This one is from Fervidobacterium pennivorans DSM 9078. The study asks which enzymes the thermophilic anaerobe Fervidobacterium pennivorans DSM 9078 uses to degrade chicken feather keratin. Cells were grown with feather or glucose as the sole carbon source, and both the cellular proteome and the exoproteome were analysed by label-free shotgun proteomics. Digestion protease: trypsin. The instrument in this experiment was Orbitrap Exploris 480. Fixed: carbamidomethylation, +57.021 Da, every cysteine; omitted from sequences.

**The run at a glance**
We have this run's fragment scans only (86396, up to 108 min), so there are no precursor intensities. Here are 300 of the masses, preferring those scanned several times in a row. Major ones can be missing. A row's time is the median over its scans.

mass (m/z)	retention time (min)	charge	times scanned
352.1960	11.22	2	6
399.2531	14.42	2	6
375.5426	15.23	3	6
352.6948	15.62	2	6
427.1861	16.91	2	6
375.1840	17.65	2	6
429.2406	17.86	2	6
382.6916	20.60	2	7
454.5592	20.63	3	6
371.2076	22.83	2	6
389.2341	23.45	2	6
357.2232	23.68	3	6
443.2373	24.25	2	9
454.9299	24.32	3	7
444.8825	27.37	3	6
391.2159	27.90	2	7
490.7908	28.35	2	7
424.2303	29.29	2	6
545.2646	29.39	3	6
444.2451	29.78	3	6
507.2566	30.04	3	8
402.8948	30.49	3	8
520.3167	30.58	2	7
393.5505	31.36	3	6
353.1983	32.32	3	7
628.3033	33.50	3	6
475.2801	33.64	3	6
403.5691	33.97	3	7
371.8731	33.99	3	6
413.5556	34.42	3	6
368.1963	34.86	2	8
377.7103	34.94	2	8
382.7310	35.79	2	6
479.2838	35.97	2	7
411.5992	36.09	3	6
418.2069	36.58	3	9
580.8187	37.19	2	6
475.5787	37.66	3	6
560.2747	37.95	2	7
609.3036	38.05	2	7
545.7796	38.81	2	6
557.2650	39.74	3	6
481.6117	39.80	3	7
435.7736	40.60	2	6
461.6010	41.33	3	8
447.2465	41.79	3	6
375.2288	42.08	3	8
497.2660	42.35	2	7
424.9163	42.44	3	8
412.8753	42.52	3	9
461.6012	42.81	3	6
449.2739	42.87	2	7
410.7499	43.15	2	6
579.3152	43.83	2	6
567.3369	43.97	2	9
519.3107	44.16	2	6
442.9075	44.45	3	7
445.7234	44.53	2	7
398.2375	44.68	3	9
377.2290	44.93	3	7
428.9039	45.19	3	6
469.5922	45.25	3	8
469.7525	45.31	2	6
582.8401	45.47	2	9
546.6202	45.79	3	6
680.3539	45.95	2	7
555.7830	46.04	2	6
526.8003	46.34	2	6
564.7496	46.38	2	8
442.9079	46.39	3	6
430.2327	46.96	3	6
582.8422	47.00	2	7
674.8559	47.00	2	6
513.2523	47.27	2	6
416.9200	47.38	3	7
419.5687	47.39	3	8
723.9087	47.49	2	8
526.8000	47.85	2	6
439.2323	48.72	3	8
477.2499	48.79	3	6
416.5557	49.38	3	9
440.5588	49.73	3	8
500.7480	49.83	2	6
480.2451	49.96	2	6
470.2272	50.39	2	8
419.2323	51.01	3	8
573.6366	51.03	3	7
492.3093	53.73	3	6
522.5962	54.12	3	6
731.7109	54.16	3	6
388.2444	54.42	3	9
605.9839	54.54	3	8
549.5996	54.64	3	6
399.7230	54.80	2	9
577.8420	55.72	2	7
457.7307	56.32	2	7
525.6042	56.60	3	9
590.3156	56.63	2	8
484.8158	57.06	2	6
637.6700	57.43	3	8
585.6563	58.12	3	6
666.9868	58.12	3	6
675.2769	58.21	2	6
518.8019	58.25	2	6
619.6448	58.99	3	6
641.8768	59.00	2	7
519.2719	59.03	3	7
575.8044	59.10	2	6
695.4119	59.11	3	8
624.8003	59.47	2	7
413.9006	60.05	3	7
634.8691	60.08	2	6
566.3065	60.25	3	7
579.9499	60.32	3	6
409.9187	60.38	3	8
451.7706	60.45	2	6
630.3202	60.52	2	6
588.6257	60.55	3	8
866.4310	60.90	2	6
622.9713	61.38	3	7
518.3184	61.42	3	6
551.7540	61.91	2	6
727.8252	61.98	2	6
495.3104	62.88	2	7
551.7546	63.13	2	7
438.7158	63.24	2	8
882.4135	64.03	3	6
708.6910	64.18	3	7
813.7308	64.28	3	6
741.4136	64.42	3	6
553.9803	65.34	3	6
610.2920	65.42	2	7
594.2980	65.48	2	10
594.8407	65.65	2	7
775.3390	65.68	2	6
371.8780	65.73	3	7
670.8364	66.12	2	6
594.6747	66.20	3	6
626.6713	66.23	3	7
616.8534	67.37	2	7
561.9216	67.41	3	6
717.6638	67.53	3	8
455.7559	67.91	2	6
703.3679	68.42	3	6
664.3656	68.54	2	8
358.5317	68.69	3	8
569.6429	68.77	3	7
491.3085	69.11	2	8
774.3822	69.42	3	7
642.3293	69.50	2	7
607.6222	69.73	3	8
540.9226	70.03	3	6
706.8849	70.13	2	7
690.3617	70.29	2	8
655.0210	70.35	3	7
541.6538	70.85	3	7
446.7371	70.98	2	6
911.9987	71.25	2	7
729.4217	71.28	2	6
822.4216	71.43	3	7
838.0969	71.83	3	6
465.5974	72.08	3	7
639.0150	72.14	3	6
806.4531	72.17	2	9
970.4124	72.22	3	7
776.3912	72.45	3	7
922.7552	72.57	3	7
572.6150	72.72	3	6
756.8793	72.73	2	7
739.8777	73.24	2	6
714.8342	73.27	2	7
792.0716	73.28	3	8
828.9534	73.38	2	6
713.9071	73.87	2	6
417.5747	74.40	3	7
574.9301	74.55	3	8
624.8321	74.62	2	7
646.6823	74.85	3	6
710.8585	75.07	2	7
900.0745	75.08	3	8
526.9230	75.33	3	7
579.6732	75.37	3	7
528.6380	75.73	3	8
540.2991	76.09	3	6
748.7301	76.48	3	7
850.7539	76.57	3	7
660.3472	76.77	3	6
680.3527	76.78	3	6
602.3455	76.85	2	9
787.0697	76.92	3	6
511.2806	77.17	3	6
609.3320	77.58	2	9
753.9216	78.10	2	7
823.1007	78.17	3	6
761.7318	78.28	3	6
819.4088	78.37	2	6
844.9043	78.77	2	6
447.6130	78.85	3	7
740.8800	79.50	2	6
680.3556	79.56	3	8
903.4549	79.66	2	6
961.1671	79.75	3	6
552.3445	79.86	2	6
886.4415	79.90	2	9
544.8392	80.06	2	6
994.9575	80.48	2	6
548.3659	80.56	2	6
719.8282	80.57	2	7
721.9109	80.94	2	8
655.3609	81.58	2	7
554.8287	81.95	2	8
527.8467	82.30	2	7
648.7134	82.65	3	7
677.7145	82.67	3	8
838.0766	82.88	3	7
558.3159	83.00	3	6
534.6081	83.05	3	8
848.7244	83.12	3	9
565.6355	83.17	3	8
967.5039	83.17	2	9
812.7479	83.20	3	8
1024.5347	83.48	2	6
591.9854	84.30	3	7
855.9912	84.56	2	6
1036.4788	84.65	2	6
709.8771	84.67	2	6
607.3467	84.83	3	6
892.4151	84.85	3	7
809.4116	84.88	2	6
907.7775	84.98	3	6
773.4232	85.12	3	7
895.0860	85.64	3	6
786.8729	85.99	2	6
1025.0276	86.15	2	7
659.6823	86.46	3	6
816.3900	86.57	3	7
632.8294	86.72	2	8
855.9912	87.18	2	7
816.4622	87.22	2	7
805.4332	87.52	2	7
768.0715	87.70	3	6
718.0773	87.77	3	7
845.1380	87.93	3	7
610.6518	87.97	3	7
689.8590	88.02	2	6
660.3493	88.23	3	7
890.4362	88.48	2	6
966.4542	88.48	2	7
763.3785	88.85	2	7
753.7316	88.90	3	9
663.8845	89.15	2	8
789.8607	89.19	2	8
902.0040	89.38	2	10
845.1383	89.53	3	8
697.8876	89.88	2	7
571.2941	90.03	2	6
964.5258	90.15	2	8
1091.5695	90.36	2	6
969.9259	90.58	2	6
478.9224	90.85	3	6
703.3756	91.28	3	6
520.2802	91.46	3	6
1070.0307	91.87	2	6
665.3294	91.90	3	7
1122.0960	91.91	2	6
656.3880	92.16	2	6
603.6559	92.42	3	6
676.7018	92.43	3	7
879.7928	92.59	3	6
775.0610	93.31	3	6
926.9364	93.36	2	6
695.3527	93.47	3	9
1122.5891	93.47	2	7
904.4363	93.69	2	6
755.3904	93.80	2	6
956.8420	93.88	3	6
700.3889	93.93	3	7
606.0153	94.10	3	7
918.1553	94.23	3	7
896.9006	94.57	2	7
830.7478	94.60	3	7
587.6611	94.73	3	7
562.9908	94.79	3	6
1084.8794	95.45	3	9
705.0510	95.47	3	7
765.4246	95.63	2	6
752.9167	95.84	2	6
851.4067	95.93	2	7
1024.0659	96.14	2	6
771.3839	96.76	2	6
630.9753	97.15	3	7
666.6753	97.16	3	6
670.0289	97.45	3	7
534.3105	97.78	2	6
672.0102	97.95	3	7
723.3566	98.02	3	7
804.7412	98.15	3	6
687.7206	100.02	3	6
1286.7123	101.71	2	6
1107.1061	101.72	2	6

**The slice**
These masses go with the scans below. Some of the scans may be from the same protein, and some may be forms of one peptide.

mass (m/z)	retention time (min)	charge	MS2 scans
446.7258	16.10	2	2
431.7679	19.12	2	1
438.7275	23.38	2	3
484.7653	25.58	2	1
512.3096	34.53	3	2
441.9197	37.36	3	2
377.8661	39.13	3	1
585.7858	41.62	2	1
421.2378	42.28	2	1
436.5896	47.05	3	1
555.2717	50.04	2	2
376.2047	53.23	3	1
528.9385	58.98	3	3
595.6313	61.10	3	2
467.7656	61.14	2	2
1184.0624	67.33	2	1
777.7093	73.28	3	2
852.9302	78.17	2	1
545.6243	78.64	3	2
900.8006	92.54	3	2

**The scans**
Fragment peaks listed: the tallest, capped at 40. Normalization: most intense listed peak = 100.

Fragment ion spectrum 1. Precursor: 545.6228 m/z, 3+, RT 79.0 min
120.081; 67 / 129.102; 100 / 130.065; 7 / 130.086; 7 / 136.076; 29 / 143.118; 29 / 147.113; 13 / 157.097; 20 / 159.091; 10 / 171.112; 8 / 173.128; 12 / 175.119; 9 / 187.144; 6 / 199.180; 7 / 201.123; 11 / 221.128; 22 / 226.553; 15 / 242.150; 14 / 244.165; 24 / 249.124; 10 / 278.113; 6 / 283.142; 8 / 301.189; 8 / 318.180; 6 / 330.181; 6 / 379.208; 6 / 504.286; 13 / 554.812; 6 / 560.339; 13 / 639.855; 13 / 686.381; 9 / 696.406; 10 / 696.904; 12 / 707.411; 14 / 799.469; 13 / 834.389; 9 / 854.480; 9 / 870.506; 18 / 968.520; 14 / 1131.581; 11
Likeliest peptide: GVVTFYNFFSTKPK
Certainty: 0.99
From: NADH:ubiquinone oxidoreductase 24 kD subunit (Ferpe_1121, H9UCH9)
Assignments:
147.113 y1+
244.165 y2+
560.339 y5+
707.411 y6+
854.480 y7+
968.520 y8+
1131.581 y9+
157.097 b2+
504.286 b5+
130.086 y1-NH3+
129.102 a2+
173.128 internal VT-CO
201.123 internal VT
221.128 internal TF-CO
249.124 internal TF
278.113 internal YN
120.081 imm(F)
136.076 imm(Y)

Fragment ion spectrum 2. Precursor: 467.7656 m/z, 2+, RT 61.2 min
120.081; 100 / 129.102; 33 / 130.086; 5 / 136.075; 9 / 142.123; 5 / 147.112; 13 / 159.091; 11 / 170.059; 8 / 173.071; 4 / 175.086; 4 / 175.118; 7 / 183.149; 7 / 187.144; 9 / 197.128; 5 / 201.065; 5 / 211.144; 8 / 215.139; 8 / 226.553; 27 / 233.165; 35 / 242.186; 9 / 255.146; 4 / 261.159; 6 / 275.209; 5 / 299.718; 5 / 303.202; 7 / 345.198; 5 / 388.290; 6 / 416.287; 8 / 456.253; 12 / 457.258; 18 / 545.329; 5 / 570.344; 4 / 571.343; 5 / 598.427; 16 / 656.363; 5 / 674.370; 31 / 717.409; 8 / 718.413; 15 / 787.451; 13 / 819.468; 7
Likeliest peptide: FLEELGVK
Certainty: 0.99
From: NADH:ubiquinone oxidoreductase 24 kD subunit (Ferpe_1121, H9UCH9)
Assignments:
147.112 y1+
303.202 y3+
416.287 y4+
545.329 y5+
674.370 y6+
787.451 y7+
261.159 b2+
129.102 y1-H2O+
130.086 y1-NH3+
656.363 y6-H2O+
233.165 a2+
120.081 imm(F)

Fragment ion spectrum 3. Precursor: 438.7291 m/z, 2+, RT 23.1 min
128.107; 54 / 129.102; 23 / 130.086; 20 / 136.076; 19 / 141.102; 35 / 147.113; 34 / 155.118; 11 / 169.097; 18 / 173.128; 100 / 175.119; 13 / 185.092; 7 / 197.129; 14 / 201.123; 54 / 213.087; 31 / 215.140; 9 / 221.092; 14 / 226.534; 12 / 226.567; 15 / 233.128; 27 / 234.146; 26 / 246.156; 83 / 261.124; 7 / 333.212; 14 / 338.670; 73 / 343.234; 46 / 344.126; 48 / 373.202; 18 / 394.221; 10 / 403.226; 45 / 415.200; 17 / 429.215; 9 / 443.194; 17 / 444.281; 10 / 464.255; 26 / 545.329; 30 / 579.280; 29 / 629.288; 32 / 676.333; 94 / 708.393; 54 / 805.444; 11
Likeliest peptide: VTPDMVSK
Certainty: 0.99
From: NADH:ubiquinone oxidoreductase 24 kD subunit (Ferpe_1121, H9UCH9)
Assignments:
147.113 y1+
234.146 y2+
333.212 y3+
464.255 y4+
579.280 y5+
676.333 y6+
338.670 y6++
201.123 b2+
129.102 y1-H2O+
130.086 y1-NH3+
173.128 a2+
344.126 internal PDM
443.194 internal PDMV
Looks chimeric with: APYTTPVK [z=2] - b2+ 169.097, y3+ 343.234, y4+ 444.281, y5+ 545.329, y6+ 708.393, y7+ 805.444

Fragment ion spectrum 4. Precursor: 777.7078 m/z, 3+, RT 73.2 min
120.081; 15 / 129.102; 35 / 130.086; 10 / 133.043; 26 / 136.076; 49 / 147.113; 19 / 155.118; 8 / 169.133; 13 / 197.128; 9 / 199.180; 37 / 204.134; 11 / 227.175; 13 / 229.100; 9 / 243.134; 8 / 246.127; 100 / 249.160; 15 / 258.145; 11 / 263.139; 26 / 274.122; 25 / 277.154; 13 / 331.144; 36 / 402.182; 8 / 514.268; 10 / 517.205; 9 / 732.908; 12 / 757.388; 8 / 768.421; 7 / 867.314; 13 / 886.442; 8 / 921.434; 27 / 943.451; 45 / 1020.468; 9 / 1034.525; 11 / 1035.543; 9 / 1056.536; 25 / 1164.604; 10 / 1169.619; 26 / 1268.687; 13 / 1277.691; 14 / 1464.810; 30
Likeliest peptide: CLGACSM[Oxidation]APVVLIGEKDFYGK
Certainty: 0.99
From: NADH:ubiquinone oxidoreductase 24 kD subunit (Ferpe_1121, H9UCH9)
Assignments:
147.113 y1+
204.134 y2+
514.268 y4+
757.388 y6+
943.451 y8+
1056.536 y9+
1169.619 y10+
1268.687 y11+
1464.810 y13+
732.908 y13++
768.421 y14++
274.122 b2+
331.144 b3+
402.182 b4+
867.314 b8+
129.102 y1-H2O+
130.086 y1-NH3+
133.043 a1+
246.127 a2+
169.133 internal PV-CO
197.128 internal PV
199.180 internal LI-CO
227.175 internal LI
258.145 internal EK
120.081 imm(F)
136.076 imm(Y)

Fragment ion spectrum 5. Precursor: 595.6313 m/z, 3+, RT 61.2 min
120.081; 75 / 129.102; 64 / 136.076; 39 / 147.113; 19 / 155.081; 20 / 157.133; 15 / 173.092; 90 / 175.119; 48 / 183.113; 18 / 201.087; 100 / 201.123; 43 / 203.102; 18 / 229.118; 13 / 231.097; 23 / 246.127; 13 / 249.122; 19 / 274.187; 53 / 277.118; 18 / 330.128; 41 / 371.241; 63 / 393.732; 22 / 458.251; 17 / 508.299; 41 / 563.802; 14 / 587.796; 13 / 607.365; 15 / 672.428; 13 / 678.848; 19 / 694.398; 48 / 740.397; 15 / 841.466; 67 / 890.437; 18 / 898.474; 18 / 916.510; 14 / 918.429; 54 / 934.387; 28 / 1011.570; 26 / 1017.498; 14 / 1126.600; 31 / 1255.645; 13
Likeliest peptide: AEEVTEDGLFSVHPVR
Certainty: 0.99
From: NADH:ubiquinone oxidoreductase 24 kD subunit (Ferpe_1121, H9UCH9)
Assignments:
175.119 y1+
274.187 y2+
371.241 y3+
508.299 y4+
607.365 y5+
694.398 y6+
841.466 y7+
1011.570 y9+
1126.600 y10+
563.802 y10++
1255.645 y11+
678.848 y12++
201.087 b2+
330.128 b3+
173.092 a2+
183.113 internal VT-H2O
201.123 internal VT
203.102 internal TE-CO
229.118 internal EV
231.097 internal TE
120.081 imm(F)

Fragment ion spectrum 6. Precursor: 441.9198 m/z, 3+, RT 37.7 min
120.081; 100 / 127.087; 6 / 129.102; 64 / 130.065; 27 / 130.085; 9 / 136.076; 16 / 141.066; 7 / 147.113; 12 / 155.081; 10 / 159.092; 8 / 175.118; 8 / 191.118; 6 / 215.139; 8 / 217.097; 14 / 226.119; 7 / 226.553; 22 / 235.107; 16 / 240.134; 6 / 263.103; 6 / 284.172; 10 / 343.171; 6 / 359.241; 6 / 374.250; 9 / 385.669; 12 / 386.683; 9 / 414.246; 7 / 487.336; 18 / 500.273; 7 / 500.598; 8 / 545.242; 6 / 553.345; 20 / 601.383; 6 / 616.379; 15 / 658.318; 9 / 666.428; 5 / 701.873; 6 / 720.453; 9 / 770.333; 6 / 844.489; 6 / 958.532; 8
Likeliest peptide: DKPGM[Oxidation]LIGVLHK
Certainty: 0.90
From: NADH:ubiquinone oxidoreductase 24 kD subunit (Ferpe_1121, H9UCH9)
Assignments:
147.113 y1+
284.172 y2+
553.345 y5+
666.428 y6+
545.242 b5+
658.318 b6+
129.102 y1-H2O+
130.085 y1-NH3+
226.119 b2-H2O+

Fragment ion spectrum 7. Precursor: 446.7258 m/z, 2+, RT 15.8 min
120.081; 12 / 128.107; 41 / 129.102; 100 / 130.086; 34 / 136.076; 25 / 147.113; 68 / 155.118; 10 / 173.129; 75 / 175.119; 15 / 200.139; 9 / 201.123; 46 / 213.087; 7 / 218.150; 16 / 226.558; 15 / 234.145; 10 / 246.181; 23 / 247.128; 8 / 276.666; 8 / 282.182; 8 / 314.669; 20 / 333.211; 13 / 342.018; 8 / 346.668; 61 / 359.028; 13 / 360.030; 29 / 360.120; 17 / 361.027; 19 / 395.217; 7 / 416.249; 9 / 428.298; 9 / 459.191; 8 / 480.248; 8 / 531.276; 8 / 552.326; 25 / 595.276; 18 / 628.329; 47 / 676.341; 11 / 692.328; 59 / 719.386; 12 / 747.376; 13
Compared with scan 3, this peptide measures about 15.99 Da heavier. Recurring here: that scan's b2+, y1+, y2+ and y3+. Moved by the same mass, divided by the ion's charge: that scan's y4+ to 480.248, y5+ to 595.276, y6+ to 692.328, y6++ to 346.668.
Likeliest peptide: VTPDM[Oxidation]VSK
Certainty: 0.99
From: NADH:ubiquinone oxidoreductase 24 kD subunit (Ferpe_1121, H9UCH9)
Assignments:
147.113 y1+
234.145 y2+
333.211 y3+
480.248 y4+
595.276 y5+
692.328 y6+
346.668 y6++
201.123 b2+
129.102 y1-H2O+
130.086 y1-NH3+
416.249 y4-CH4SO+
531.276 y5-CH4SO+
628.329 y6-CH4SO+
314.669 y6-CH4SO++
173.129 a2+
213.087 internal PD
360.120 internal PDM[Oxidation]
459.191 internal PDM[Oxidation]V

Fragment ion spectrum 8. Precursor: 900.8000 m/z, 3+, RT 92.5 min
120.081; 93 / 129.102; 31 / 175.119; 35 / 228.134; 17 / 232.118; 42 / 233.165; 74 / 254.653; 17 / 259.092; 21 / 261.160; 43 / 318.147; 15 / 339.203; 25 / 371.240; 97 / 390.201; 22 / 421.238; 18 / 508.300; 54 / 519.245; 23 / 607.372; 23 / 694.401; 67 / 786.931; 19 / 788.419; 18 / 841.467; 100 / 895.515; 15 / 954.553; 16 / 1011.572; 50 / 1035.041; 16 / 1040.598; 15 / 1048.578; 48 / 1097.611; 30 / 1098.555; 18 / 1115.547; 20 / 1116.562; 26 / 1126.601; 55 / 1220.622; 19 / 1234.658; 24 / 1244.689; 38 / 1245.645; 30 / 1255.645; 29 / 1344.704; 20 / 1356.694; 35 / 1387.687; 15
Against scan 5, this peptide measures about 915.51 Da heavier. The peaks in common include scan 5's y3+, y4+, y5+, y6+, y7+, y9+, y10+ and y11+. Shifted by that mass: that scan's b3+ to 1245.645 (b11+ here).
Likeliest peptide: FLEELGVKAEEVTEDGLFSVHPVR
Certainty: 0.99
From: NADH:ubiquinone oxidoreductase 24 kD subunit (Ferpe_1121, H9UCH9)
Assignments:
175.119 y1+
371.240 y3+
508.300 y4+
254.653 y4++
607.372 y5+
694.401 y6+
841.467 y7+
421.238 y7++
954.553 y8+
1011.572 y9+
1126.601 y10+
1255.645 y11+
1356.694 y12+
1035.041 y19++
1220.622 y22++
261.160 b2+
390.201 b3+
519.245 b4+
788.419 b7+
1245.645 b11+
1344.704 b12+
233.165 a2+
259.092 internal EE
120.081 imm(F)

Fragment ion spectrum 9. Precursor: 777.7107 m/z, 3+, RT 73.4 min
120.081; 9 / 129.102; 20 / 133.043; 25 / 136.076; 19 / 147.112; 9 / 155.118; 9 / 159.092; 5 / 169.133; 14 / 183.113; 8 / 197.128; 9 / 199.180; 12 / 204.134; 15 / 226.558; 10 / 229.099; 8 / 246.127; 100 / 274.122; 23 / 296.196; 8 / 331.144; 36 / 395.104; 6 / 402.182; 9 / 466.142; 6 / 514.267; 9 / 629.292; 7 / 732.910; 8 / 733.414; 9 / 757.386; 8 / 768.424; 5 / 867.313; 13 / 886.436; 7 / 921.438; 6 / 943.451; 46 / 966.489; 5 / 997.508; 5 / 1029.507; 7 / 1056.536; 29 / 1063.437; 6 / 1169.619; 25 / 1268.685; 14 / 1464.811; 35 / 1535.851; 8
Same precursor as scan 4 and at about the same time. Recurring here: scan 4's y6+, y8+, y9+, y10+, y11+, y13+, y13++ and y14++.
Likeliest peptide: CLGACSM[Oxidation]APVVLIGEKDFYGK
Certainty: 0.99
From: NADH:ubiquinone oxidoreductase 24 kD subunit (Ferpe_1121, H9UCH9)
Assignments:
147.112 y1+
204.134 y2+
514.267 y4+
629.292 y5+
757.386 y6+
886.436 y7+
943.451 y8+
1056.536 y9+
1169.619 y10+
1268.685 y11+
1464.811 y13+
732.910 y13++
1535.851 y14+
768.424 y14++
1029.507 y19++
274.122 b2+
331.144 b3+
402.182 b4+
867.313 b8+
1063.437 b10+
129.102 y1-H2O+
997.508 y19-CH4SO++
133.043 a1+
246.127 a2+
169.133 internal PV-CO
197.128 internal PV
296.196 internal PVV
395.104 internal CSM[Oxidation]
466.142 internal ACSM[Oxidation]
120.081 imm(F)
136.076 imm(Y)
733.414 y13++ iso1

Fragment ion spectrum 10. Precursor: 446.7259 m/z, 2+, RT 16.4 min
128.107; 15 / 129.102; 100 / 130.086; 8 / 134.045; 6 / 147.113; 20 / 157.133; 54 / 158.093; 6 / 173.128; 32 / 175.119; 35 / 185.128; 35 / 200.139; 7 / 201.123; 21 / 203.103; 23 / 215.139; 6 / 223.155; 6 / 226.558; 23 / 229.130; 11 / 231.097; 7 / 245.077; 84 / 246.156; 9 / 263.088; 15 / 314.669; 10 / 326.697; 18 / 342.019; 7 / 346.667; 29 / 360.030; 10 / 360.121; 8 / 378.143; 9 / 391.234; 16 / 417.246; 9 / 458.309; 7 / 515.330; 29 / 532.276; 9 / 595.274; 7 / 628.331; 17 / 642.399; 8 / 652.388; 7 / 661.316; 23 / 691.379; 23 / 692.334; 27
Same precursor as scan 7. Shared peaks include scan 7's b2+, y1+, y5+, y6+ and y6++.
Likeliest peptide: VTPDM[Oxidation]VSK
Certainty: 0.90
From: NADH:ubiquinone oxidoreductase 24 kD subunit (Ferpe_1121, H9UCH9)
Assignments:
147.113 y1+
595.274 y5+
692.334 y6+
346.667 y6++
201.123 b2+
129.102 y1-H2O+
130.086 y1-NH3+
628.331 y6-CH4SO+
314.669 y6-CH4SO++
173.128 a2+

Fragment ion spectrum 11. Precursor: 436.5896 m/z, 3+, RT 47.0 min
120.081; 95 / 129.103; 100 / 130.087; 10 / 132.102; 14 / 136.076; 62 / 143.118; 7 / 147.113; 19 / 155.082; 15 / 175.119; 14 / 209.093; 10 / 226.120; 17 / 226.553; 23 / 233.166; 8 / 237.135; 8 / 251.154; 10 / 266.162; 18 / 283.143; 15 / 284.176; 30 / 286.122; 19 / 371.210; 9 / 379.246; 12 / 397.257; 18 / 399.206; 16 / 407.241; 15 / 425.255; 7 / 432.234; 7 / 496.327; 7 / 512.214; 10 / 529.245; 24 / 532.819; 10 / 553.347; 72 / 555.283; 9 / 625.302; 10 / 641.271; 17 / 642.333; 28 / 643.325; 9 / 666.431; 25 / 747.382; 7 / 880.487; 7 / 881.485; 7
Compared with scan 6, the neutral mass is about 15.99 Da lighter. Shared peaks include that scan's y1+, y2+, y5+ and y6+. Moved by the same mass: scan 6's b5+ to 529.245, b6+ to 642.333.
Likeliest peptide: DKPGMLIGVLHK
Certainty: 0.99
From: NADH:ubiquinone oxidoreductase 24 kD subunit (Ferpe_1121, H9UCH9)
Assignments:
147.113 y1+
284.176 y2+
397.257 y3+
496.327 y4+
553.347 y5+
666.431 y6+
532.819 y10++
529.245 b5+
642.333 b6+
129.103 y1-H2O+
130.087 y1-NH3+
266.162 y2-H2O+
379.246 y3-H2O+
226.120 b2-H2O+
512.214 b5-NH3+
625.302 b6-NH3+
286.122 internal PGM
399.206 internal PGML
407.241 internal GVLH

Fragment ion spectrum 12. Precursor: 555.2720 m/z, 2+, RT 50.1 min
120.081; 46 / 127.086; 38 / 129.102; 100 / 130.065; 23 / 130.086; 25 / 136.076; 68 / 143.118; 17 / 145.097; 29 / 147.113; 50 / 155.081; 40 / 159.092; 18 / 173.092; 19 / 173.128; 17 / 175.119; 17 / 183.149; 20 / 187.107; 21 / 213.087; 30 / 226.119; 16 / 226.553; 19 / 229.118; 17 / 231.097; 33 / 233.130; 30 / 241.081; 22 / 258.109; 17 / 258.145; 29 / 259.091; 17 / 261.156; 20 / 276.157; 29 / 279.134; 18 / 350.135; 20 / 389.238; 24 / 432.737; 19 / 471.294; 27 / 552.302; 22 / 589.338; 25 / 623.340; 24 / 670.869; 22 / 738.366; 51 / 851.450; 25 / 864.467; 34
Likeliest peptide: EELDAYIEK
Certainty: 0.99
From: NADH:ubiquinone oxidoreductase 24 kD subunit (Ferpe_1121, H9UCH9)
Assignments:
147.113 y1+
276.157 y2+
389.238 y3+
552.302 y4+
623.340 y5+
738.366 y6+
851.450 y7+
259.091 b2+
129.102 y1-H2O+
130.086 y1-NH3+
258.145 y2-H2O+
241.081 b2-H2O+
231.097 a2+
350.135 internal DAY
136.076 imm(Y)

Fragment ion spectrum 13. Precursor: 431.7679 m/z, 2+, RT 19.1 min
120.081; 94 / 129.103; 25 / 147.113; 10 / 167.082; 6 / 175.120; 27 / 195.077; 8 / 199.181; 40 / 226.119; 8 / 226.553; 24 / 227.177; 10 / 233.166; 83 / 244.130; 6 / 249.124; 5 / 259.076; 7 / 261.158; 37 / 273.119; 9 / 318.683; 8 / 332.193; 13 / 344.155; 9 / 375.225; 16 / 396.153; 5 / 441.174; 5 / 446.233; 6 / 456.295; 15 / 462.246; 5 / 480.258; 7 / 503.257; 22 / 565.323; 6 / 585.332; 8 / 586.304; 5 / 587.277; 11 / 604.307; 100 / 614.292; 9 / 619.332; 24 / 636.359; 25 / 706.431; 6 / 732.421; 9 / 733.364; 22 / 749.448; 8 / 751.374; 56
Likeliest peptide: IIAAYRR
Certainty: 0.98
From: NADH:ubiquinone oxidoreductase 24 kD subunit (Ferpe_1121, H9UCH9)
Assignments:
175.120 y1+
565.323 y4+
636.359 y5+
318.683 y5++
749.448 y6+
375.225 y6++
227.177 b2+
619.332 y5-NH3+
732.421 y6-NH3+
199.181 a2+
462.246 internal AAYR
Looks chimeric with: IFTGNANK [z=2] - y1+ 147.113, b2+ 261.158, y3+ 332.193, y5+ 503.257, b6+ 604.307, y7+ 751.374

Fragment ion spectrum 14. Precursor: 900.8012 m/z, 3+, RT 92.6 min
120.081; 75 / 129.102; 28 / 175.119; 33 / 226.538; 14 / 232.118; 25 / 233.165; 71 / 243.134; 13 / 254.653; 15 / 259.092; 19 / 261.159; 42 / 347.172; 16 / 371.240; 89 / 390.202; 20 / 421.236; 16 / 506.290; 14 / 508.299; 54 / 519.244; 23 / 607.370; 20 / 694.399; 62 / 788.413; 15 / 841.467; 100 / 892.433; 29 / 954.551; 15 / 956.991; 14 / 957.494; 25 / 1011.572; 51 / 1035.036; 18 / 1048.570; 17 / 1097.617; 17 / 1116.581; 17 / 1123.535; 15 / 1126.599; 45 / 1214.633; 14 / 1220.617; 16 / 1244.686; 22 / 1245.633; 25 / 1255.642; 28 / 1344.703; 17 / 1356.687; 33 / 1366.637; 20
Same precursor as scan 8 and at about the same time. The peaks in common include scan 8's y7++, y8+, y9+, y10+, y11+, y12+, y19++ and y22++.
Likeliest peptide: FLEELGVKAEEVTEDGLFSVHPVR
Certainty: 0.99
From: NADH:ubiquinone oxidoreductase 24 kD subunit (Ferpe_1121, H9UCH9)
Assignments:
175.119 y1+
371.240 y3+
508.299 y4+
254.653 y4++
607.370 y5+
694.399 y6+
841.467 y7+
421.236 y7++
954.551 y8+
1011.572 y9+
506.290 y9++
1126.599 y10+
1255.642 y11+
1356.687 y12+
956.991 y17++
1035.036 y19++
1220.617 y22++
261.159 b2+
390.202 b3+
519.244 b4+
788.413 b7+
1245.633 b11+
1344.703 b12+
233.165 a2+
243.134 internal LE
259.092 internal EE
120.081 imm(F)
957.494 y17++ iso1

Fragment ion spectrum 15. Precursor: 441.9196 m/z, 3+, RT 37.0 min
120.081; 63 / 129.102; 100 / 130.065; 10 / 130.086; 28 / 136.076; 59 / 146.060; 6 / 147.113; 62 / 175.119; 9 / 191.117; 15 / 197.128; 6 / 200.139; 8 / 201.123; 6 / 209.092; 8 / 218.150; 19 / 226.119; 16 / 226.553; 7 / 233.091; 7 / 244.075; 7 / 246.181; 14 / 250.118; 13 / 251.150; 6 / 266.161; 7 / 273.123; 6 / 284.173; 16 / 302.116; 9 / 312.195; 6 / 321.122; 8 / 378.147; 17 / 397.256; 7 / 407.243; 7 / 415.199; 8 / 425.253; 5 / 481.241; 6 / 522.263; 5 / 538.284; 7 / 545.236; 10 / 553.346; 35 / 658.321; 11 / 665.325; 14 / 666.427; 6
Same precursor as scan 6. The peaks in common include scan 6's b5+, b6+, y1+, y2+, y5+ and y6+.
Likeliest peptide: DKPGM[Oxidation]LIGVLHK
Certainty: 0.99
From: NADH:ubiquinone oxidoreductase 24 kD subunit (Ferpe_1121, H9UCH9)
Assignments:
147.113 y1+
284.173 y2+
397.256 y3+
553.346 y5+
666.427 y6+
545.236 b5+
273.123 b5++
658.321 b6+
129.102 y1-H2O+
130.086 y1-NH3+
266.161 y2-H2O+
226.119 b2-H2O+
481.241 b5-CH4SO+
302.116 internal PGM[Oxidation]
415.199 internal PGM[Oxidation]L

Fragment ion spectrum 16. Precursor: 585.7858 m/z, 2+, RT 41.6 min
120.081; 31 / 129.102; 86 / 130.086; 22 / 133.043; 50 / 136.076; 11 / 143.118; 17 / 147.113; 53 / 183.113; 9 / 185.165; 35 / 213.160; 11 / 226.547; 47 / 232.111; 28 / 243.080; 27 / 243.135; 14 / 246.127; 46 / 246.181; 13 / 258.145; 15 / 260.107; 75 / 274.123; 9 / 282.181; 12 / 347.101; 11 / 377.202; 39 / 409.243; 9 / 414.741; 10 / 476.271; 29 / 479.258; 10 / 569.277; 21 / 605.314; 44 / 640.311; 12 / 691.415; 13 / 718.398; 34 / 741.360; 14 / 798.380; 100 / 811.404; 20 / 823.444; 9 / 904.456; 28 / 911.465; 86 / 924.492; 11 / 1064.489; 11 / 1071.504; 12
Likeliest peptide: VCLGTACYVK
Certainty: 0.99
From: NADH:ubiquinone oxidoreductase 24 kD subunit (Ferpe_1121, H9UCH9)
Assignments:
147.113 y1+
246.181 y2+
409.243 y3+
569.277 y4+
640.311 y5+
741.360 y6+
798.380 y7+
911.465 y8+
1071.504 y9+
260.107 b2+
129.102 y1-H2O+
130.086 y1-NH3+
232.111 a2+
246.127 internal CL-CO
274.123 internal CL
133.043 imm(C(cam))
136.076 imm(Y)
Looks chimeric with: MKFQGTCGEIEVTEK [z=3] - y3+ 377.202, y4+ 476.271, y5+ 605.314, y6+ 718.398, y8+ 904.456, y9+ 1064.489

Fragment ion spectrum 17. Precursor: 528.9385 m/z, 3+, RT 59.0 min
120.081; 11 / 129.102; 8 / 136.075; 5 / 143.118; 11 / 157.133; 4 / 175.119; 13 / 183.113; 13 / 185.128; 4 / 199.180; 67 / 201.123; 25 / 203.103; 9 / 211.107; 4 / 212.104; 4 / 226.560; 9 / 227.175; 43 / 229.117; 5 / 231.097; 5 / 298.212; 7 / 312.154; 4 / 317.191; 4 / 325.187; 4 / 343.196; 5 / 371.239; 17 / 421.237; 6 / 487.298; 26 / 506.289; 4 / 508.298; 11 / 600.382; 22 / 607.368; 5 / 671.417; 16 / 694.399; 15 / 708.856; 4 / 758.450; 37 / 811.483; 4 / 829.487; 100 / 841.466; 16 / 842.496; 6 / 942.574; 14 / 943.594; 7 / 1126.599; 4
Compared with scan 5, this peptide measures about 200.08 Da lighter. Recurring here: scan 5's y1+, y3+, y4+, y5+, y6+, y7+ and y10+.
Likeliest peptide: EVTEDGLFSVHPVR
Certainty: 0.99
From: NADH:ubiquinone oxidoreductase 24 kD subunit (Ferpe_1121, H9UCH9)
Assignments:
175.119 y1+
371.239 y3+
508.298 y4+
607.368 y5+
694.399 y6+
841.466 y7+
421.237 y7++
506.289 y9++
1126.599 y10+
229.117 b2+
211.107 b2-H2O+
312.154 b3-H2O+
201.123 a2+
120.081 imm(F)

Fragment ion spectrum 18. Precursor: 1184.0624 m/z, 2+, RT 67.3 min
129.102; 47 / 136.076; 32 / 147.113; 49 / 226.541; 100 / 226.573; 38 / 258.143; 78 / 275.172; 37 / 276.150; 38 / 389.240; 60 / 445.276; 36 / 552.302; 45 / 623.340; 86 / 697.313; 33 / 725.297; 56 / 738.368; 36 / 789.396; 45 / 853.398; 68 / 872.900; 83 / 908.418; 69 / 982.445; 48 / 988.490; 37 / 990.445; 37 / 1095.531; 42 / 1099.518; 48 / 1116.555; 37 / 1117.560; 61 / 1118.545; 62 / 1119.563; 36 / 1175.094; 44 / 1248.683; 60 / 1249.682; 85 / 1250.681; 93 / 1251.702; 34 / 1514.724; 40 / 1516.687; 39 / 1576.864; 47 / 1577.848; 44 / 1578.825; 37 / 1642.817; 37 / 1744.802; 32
Relative to scan 12, the neutral mass is about 1257.58 Da heavier. The peaks in common include that scan's y1+, y2+, y3+, y4+, y5+ and y6+. Shifted by that mass: scan 12's b2+ to 1516.687 (b12+ here).
Likeliest peptide: AVCEQHKELYEELDAYIEK
Certainty: 0.99
From: NADH:ubiquinone oxidoreductase 24 kD subunit (Ferpe_1121, H9UCH9)
Assignments:
147.113 y1+
276.150 y2+
389.240 y3+
552.302 y4+
623.340 y5+
738.368 y6+
1514.724 y12+
1642.817 y13+
725.297 b6+
853.398 b7+
982.445 b8+
1095.531 b9+
1516.687 b12+
1744.802 b14+
872.900 b14++
908.418 b15++
129.102 y1-H2O+
258.143 y2-H2O+
697.313 a6+
136.076 imm(Y)

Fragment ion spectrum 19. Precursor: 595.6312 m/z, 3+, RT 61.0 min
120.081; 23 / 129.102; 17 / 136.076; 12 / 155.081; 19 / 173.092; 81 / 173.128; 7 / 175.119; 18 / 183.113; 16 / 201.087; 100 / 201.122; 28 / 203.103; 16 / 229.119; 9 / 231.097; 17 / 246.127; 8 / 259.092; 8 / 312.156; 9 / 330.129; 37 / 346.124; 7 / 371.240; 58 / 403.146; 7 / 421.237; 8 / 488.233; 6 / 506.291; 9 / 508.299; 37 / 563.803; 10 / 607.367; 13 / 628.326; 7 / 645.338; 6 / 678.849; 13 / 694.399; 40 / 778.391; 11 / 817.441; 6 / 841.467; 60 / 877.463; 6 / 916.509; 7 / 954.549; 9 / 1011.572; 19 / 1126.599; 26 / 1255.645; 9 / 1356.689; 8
The same precursor as scan 5 and at about the same time. Recurring here: scan 5's y5+, y6+, y7+, y9+, y10+, y10++, y11+ and y12++.
Likeliest peptide: AEEVTEDGLFSVHPVR
Certainty: 0.99
From: NADH:ubiquinone oxidoreductase 24 kD subunit (Ferpe_1121, H9UCH9)
Assignments:
175.119 y1+
371.240 y3+
508.299 y4+
607.367 y5+
694.399 y6+
841.467 y7+
421.237 y7++
954.549 y8+
1011.572 y9+
506.291 y9++
1126.599 y10+
563.803 y10++
1255.645 y11+
628.326 y11++
1356.689 y12+
678.849 y12++
201.087 b2+
330.129 b3+
173.092 a2+
173.128 internal VT-CO
183.113 internal VT-H2O
201.122 internal VT
203.103 internal TE-CO
229.119 internal EV
231.097 internal TE
259.092 internal EE
346.124 internal TED
403.146 internal TEDG
120.081 imm(F)

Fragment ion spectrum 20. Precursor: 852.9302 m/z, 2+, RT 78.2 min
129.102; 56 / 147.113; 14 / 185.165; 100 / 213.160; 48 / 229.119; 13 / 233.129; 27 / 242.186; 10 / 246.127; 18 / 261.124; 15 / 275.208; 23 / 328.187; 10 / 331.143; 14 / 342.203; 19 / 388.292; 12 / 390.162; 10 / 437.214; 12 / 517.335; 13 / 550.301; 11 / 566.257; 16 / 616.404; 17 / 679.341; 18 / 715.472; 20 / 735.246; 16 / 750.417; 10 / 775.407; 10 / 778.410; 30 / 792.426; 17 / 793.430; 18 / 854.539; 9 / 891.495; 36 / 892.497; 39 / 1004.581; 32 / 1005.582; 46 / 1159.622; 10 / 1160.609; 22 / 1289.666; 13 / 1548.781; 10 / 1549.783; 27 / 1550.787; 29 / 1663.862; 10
Likeliest peptide: CLGACSMAPVVLIGEK
Certainty: 0.60
Also possible: QPRAAVSFEQSDELK [0.15]; something else [0.25]
Another sequence also explains some of the peaks.
From: NADH:ubiquinone oxidoreductase 24 kD subunit (Ferpe_1121, H9UCH9), if the peptide is right
Assignments (best match):
147.113 y1+
854.539 y8+
331.143 b3+
129.102 y1-H2O+
679.341 y13-NH3++
246.127 a2+
Looks chimeric with: IVELADHILPYEDDDVVVEIKK [z=3] - b2+ 213.160, y2+ 275.208, b3+ 342.203, y3+ 388.292, y4+ 517.335, y5+ 616.404, y6+ 715.472, b7+ 778.410, b8+ 891.495, b9+ 1004.581, y10+ 1159.622, y13+ 1548.781

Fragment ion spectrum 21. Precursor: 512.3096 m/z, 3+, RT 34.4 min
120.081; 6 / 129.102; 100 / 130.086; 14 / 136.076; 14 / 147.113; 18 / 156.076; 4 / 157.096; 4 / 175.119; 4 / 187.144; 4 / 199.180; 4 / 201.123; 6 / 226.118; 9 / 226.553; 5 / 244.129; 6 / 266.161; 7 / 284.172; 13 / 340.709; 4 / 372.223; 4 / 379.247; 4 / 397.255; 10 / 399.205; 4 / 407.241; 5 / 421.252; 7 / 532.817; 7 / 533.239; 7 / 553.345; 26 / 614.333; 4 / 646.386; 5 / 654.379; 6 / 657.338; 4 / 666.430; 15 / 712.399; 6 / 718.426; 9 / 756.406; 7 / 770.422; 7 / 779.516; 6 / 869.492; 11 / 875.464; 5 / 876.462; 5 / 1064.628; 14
Relative to scan 11, the neutral mass is about 227.16 Da heavier. Recurring here: scan 11's y1+, y2+, y3+, y5+, y6+ and y10++. Shifted by that mass: that scan's b5+ to 756.406 (b7+ here), b6+ to 869.492 (b8+ here).
Likeliest peptide: VKDKPGMLIGVLHK
Certainty: 0.99
From: NADH:ubiquinone oxidoreductase 24 kD subunit (Ferpe_1121, H9UCH9)
Assignments:
147.113 y1+
284.172 y2+
397.255 y3+
553.345 y5+
666.430 y6+
779.516 y7+
1064.628 y10+
532.817 y10++
654.379 y12++
718.426 y13++
756.406 b7+
869.492 b8+
129.102 y1-H2O+
130.086 y1-NH3+
266.161 y2-H2O+
379.247 y3-H2O+
372.223 internal KDK
399.205 internal PGML
407.241 internal GVLH

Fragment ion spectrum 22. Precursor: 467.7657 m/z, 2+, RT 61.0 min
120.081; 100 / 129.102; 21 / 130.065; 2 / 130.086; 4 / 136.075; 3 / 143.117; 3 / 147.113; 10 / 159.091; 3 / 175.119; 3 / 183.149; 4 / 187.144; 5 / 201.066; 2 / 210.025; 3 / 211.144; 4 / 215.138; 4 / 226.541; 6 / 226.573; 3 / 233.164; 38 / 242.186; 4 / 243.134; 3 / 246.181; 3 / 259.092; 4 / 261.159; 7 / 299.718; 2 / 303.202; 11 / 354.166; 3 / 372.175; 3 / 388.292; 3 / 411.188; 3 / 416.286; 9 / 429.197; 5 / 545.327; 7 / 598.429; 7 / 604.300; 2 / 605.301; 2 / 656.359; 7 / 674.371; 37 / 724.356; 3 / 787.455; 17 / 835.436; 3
Same precursor as scan 2 and at about the same time. Recurring here: scan 2's b2+, y1+, y3+, y4+, y5+, y6+ and y7+.
Likeliest peptide: FLEELGVK
Certainty: 0.99
From: NADH:ubiquinone oxidoreductase 24 kD subunit (Ferpe_1121, H9UCH9)
Assignments:
147.113 y1+
246.181 y2+
303.202 y3+
416.286 y4+
545.327 y5+
674.371 y6+
787.455 y7+
261.159 b2+
129.102 y1-H2O+
130.086 y1-NH3+
656.359 y6-H2O+
233.164 a2+
215.138 internal LE-CO
243.134 internal LE
259.092 internal EE
354.166 internal LEE-H2O
372.175 internal LEE
429.197 internal EELG
120.081 imm(F)

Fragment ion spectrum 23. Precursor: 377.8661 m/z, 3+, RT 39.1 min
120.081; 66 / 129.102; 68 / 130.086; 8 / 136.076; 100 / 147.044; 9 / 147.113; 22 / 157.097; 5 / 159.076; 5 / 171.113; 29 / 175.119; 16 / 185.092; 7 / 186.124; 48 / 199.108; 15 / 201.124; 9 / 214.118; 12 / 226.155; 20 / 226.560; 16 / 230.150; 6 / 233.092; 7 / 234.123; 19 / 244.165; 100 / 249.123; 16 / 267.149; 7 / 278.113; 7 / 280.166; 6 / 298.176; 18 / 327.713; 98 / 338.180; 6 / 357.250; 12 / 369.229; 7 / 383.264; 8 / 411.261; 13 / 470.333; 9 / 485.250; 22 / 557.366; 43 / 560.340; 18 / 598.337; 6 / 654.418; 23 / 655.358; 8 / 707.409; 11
Against scan 1, the neutral mass is about 503.27 Da lighter. Shared peaks include that scan's y1+, y2+, y5+ and y6+.
Likeliest peptide: YNFFSTKPK
Certainty: 0.99
From: NADH:ubiquinone oxidoreductase 24 kD subunit (Ferpe_1121, H9UCH9)
Assignments:
147.113 y1+
244.165 y2+
560.340 y5+
707.409 y6+
278.113 b2+
129.102 y1-H2O+
130.086 y1-NH3+
226.155 y2-H2O+
120.081 imm(F)
136.076 imm(Y)

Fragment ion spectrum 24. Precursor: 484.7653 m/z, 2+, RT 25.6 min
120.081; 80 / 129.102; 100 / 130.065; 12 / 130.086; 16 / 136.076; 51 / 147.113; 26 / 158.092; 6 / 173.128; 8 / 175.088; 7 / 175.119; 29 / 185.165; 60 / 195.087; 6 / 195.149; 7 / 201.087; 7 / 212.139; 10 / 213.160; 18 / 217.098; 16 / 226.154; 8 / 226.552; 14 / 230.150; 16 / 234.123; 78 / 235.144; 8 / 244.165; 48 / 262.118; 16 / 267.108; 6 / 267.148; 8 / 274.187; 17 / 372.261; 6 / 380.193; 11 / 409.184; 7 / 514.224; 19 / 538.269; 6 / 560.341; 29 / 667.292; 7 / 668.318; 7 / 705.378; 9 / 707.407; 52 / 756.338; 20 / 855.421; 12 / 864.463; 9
Compared with scan 23, the neutral mass is about 163.06 Da lighter. Shared peaks include scan 23's y1+, y2+, y5+ and y6+.
Likeliest peptide: NFFSTKPK
Certainty: 0.99
From: NADH:ubiquinone oxidoreductase 24 kD subunit (Ferpe_1121, H9UCH9)
Assignments:
147.113 y1+
244.165 y2+
372.261 y3+
560.341 y5+
707.407 y6+
262.118 b2+
409.184 b3+
129.102 y1-H2O+
130.086 y1-NH3+
226.154 y2-H2O+
234.123 a2+
212.139 internal TK-H2O
230.150 internal TK
120.081 imm(F)

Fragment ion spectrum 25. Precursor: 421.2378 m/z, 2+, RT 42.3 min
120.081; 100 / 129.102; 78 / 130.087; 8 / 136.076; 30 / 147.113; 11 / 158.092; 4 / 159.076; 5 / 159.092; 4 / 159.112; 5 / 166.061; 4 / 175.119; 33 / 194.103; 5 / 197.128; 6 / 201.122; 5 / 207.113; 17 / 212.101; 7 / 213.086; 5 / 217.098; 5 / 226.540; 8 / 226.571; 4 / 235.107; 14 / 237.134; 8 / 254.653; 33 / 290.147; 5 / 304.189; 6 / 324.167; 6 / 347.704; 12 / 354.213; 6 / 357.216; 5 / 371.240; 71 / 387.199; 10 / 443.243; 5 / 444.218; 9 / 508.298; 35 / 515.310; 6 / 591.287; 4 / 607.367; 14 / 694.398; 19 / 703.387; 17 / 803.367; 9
Relative to scan 17, the neutral mass is about 743.33 Da lighter. Shared peaks include scan 17's y1+, y3+, y4+, y5+ and y6+.
Likeliest peptide: FSVHPVR
Certainty: 0.99
From: NADH:ubiquinone oxidoreductase 24 kD subunit (Ferpe_1121, H9UCH9)
Assignments:
175.119 y1+
371.240 y3+
508.298 y4+
254.653 y4++
607.367 y5+
304.189 y5++
694.398 y6+
347.704 y6++
235.107 b2+
158.092 y1-NH3+
354.213 y3-NH3+
217.098 b2-H2O+
207.113 a2+
197.128 internal PV
237.134 internal VH
324.167 internal SVH
120.081 imm(F)

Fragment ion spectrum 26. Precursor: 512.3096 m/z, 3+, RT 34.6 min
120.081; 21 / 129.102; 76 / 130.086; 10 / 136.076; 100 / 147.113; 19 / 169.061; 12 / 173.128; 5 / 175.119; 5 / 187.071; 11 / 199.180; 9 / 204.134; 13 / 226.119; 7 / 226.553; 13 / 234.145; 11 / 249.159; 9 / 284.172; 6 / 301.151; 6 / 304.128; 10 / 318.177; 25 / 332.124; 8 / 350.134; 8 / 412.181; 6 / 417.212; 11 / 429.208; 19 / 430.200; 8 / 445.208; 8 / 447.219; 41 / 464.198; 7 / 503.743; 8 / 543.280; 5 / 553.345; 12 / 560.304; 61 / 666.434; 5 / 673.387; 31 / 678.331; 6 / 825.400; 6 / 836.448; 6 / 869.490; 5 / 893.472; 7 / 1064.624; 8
Same precursor as scan 21 and at about the same time. Recurring here: that scan's b8+, y1+, y2+, y5+, y6+ and y10+.
Likeliest peptide: VKDKPGMLIGVLHK
Certainty: 0.90
From: NADH:ubiquinone oxidoreductase 24 kD subunit (Ferpe_1121, H9UCH9)
Assignments:
147.113 y1+
284.172 y2+
553.345 y5+
666.434 y6+
1064.624 y10+
869.490 b8+
129.102 y1-H2O+
130.086 y1-NH3+

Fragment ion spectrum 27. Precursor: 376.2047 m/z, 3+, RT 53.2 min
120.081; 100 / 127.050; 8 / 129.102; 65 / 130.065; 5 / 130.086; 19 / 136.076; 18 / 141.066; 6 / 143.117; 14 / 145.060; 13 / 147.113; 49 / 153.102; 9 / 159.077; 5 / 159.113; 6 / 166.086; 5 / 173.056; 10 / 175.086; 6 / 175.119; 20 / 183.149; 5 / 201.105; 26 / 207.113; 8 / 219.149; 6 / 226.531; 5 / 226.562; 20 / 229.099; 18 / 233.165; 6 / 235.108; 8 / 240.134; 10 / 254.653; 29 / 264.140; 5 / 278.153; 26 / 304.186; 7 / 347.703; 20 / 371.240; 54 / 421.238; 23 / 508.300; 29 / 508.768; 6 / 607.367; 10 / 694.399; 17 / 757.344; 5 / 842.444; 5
Against scan 25, the neutral mass is about 285.13 Da heavier. Recurring here: that scan's y1+, y3+, y4+, y4++, y5+, y5++, y6+ and y6++.
Likeliest peptide: DGLFSVHPVR
Certainty: 0.99
From: NADH:ubiquinone oxidoreductase 24 kD subunit (Ferpe_1121, H9UCH9)
Assignments:
175.119 y1+
371.240 y3+
508.300 y4+
254.653 y4++
607.367 y5+
304.186 y5++
694.399 y6+
347.703 y6++
421.238 y7++
173.056 b2+
145.060 a2+
207.113 internal FS-CO
235.108 internal FS
120.081 imm(F)

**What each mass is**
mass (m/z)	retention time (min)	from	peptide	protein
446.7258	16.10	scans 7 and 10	VTPDM[Oxidation]VSK	NADH:ubiquinone oxidoreductase 24 kD subunit (H9UCH9)
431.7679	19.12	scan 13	IIAAYRR	NADH:ubiquinone oxidoreductase 24 kD subunit (H9UCH9)
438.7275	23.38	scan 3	VTPDMVSK	NADH:ubiquinone oxidoreductase 24 kD subunit (H9UCH9)
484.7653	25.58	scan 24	NFFSTKPK	NADH:ubiquinone oxidoreductase 24 kD subunit (H9UCH9)
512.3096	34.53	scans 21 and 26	VKDKPGMLIGVLHK	NADH:ubiquinone oxidoreductase 24 kD subunit (H9UCH9)
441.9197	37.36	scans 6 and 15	DKPGM[Oxidation]LIGVLHK	NADH:ubiquinone oxidoreductase 24 kD subunit (H9UCH9)
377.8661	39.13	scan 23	YNFFSTKPK	NADH:ubiquinone oxidoreductase 24 kD subunit (H9UCH9)
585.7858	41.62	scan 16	VCLGTACYVK	NADH:ubiquinone oxidoreductase 24 kD subunit (H9UCH9)
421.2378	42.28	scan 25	FSVHPVR	NADH:ubiquinone oxidoreductase 24 kD subunit (H9UCH9)
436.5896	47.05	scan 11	DKPGMLIGVLHK	NADH:ubiquinone oxidoreductase 24 kD subunit (H9UCH9)
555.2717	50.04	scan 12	EELDAYIEK	NADH:ubiquinone oxidoreductase 24 kD subunit (H9UCH9)
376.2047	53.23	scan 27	DGLFSVHPVR	NADH:ubiquinone oxidoreductase 24 kD subunit (H9UCH9)
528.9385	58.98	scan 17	EVTEDGLFSVHPVR	NADH:ubiquinone oxidoreductase 24 kD subunit (H9UCH9)
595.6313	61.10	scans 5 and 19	AEEVTEDGLFSVHPVR	NADH:ubiquinone oxidoreductase 24 kD subunit (H9UCH9)
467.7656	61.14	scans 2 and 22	FLEELGVK	NADH:ubiquinone oxidoreductase 24 kD subunit (H9UCH9)
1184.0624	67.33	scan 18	AVCEQHKELYEELDAYIEK	NADH:ubiquinone oxidoreductase 24 kD subunit (H9UCH9)
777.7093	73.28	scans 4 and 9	CLGACSM[Oxidation]APVVLIGEKDFYGK	NADH:ubiquinone oxidoreductase 24 kD subunit (H9UCH9)
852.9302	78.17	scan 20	CLGACSMAPVVLIGEK (uncertain)	NADH:ubiquinone oxidoreductase 24 kD subunit (H9UCH9), if the peptide is right
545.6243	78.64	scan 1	GVVTFYNFFSTKPK	NADH:ubiquinone oxidoreductase 24 kD subunit (H9UCH9)
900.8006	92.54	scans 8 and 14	FLEELGVKAEEVTEDGLFSVHPVR	NADH:ubiquinone oxidoreductase 24 kD subunit (H9UCH9)

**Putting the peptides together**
- Scans 1, 2, 3, 4, 5, 6, 7, 8, 9, 10, 11, 12, 13, 14, 15, 16, 17, 18, 19, 21, 22, 23, 24, 25, 26 and 27: 17 peptides of NADH:ubiquinone oxidoreductase 24 kD subunit (Ferpe_1121, H9UCH9). These scans cover residues 2-34, 63-76, 83-92 and 101-160 of its 164 residues. Scan 20 may belong here too.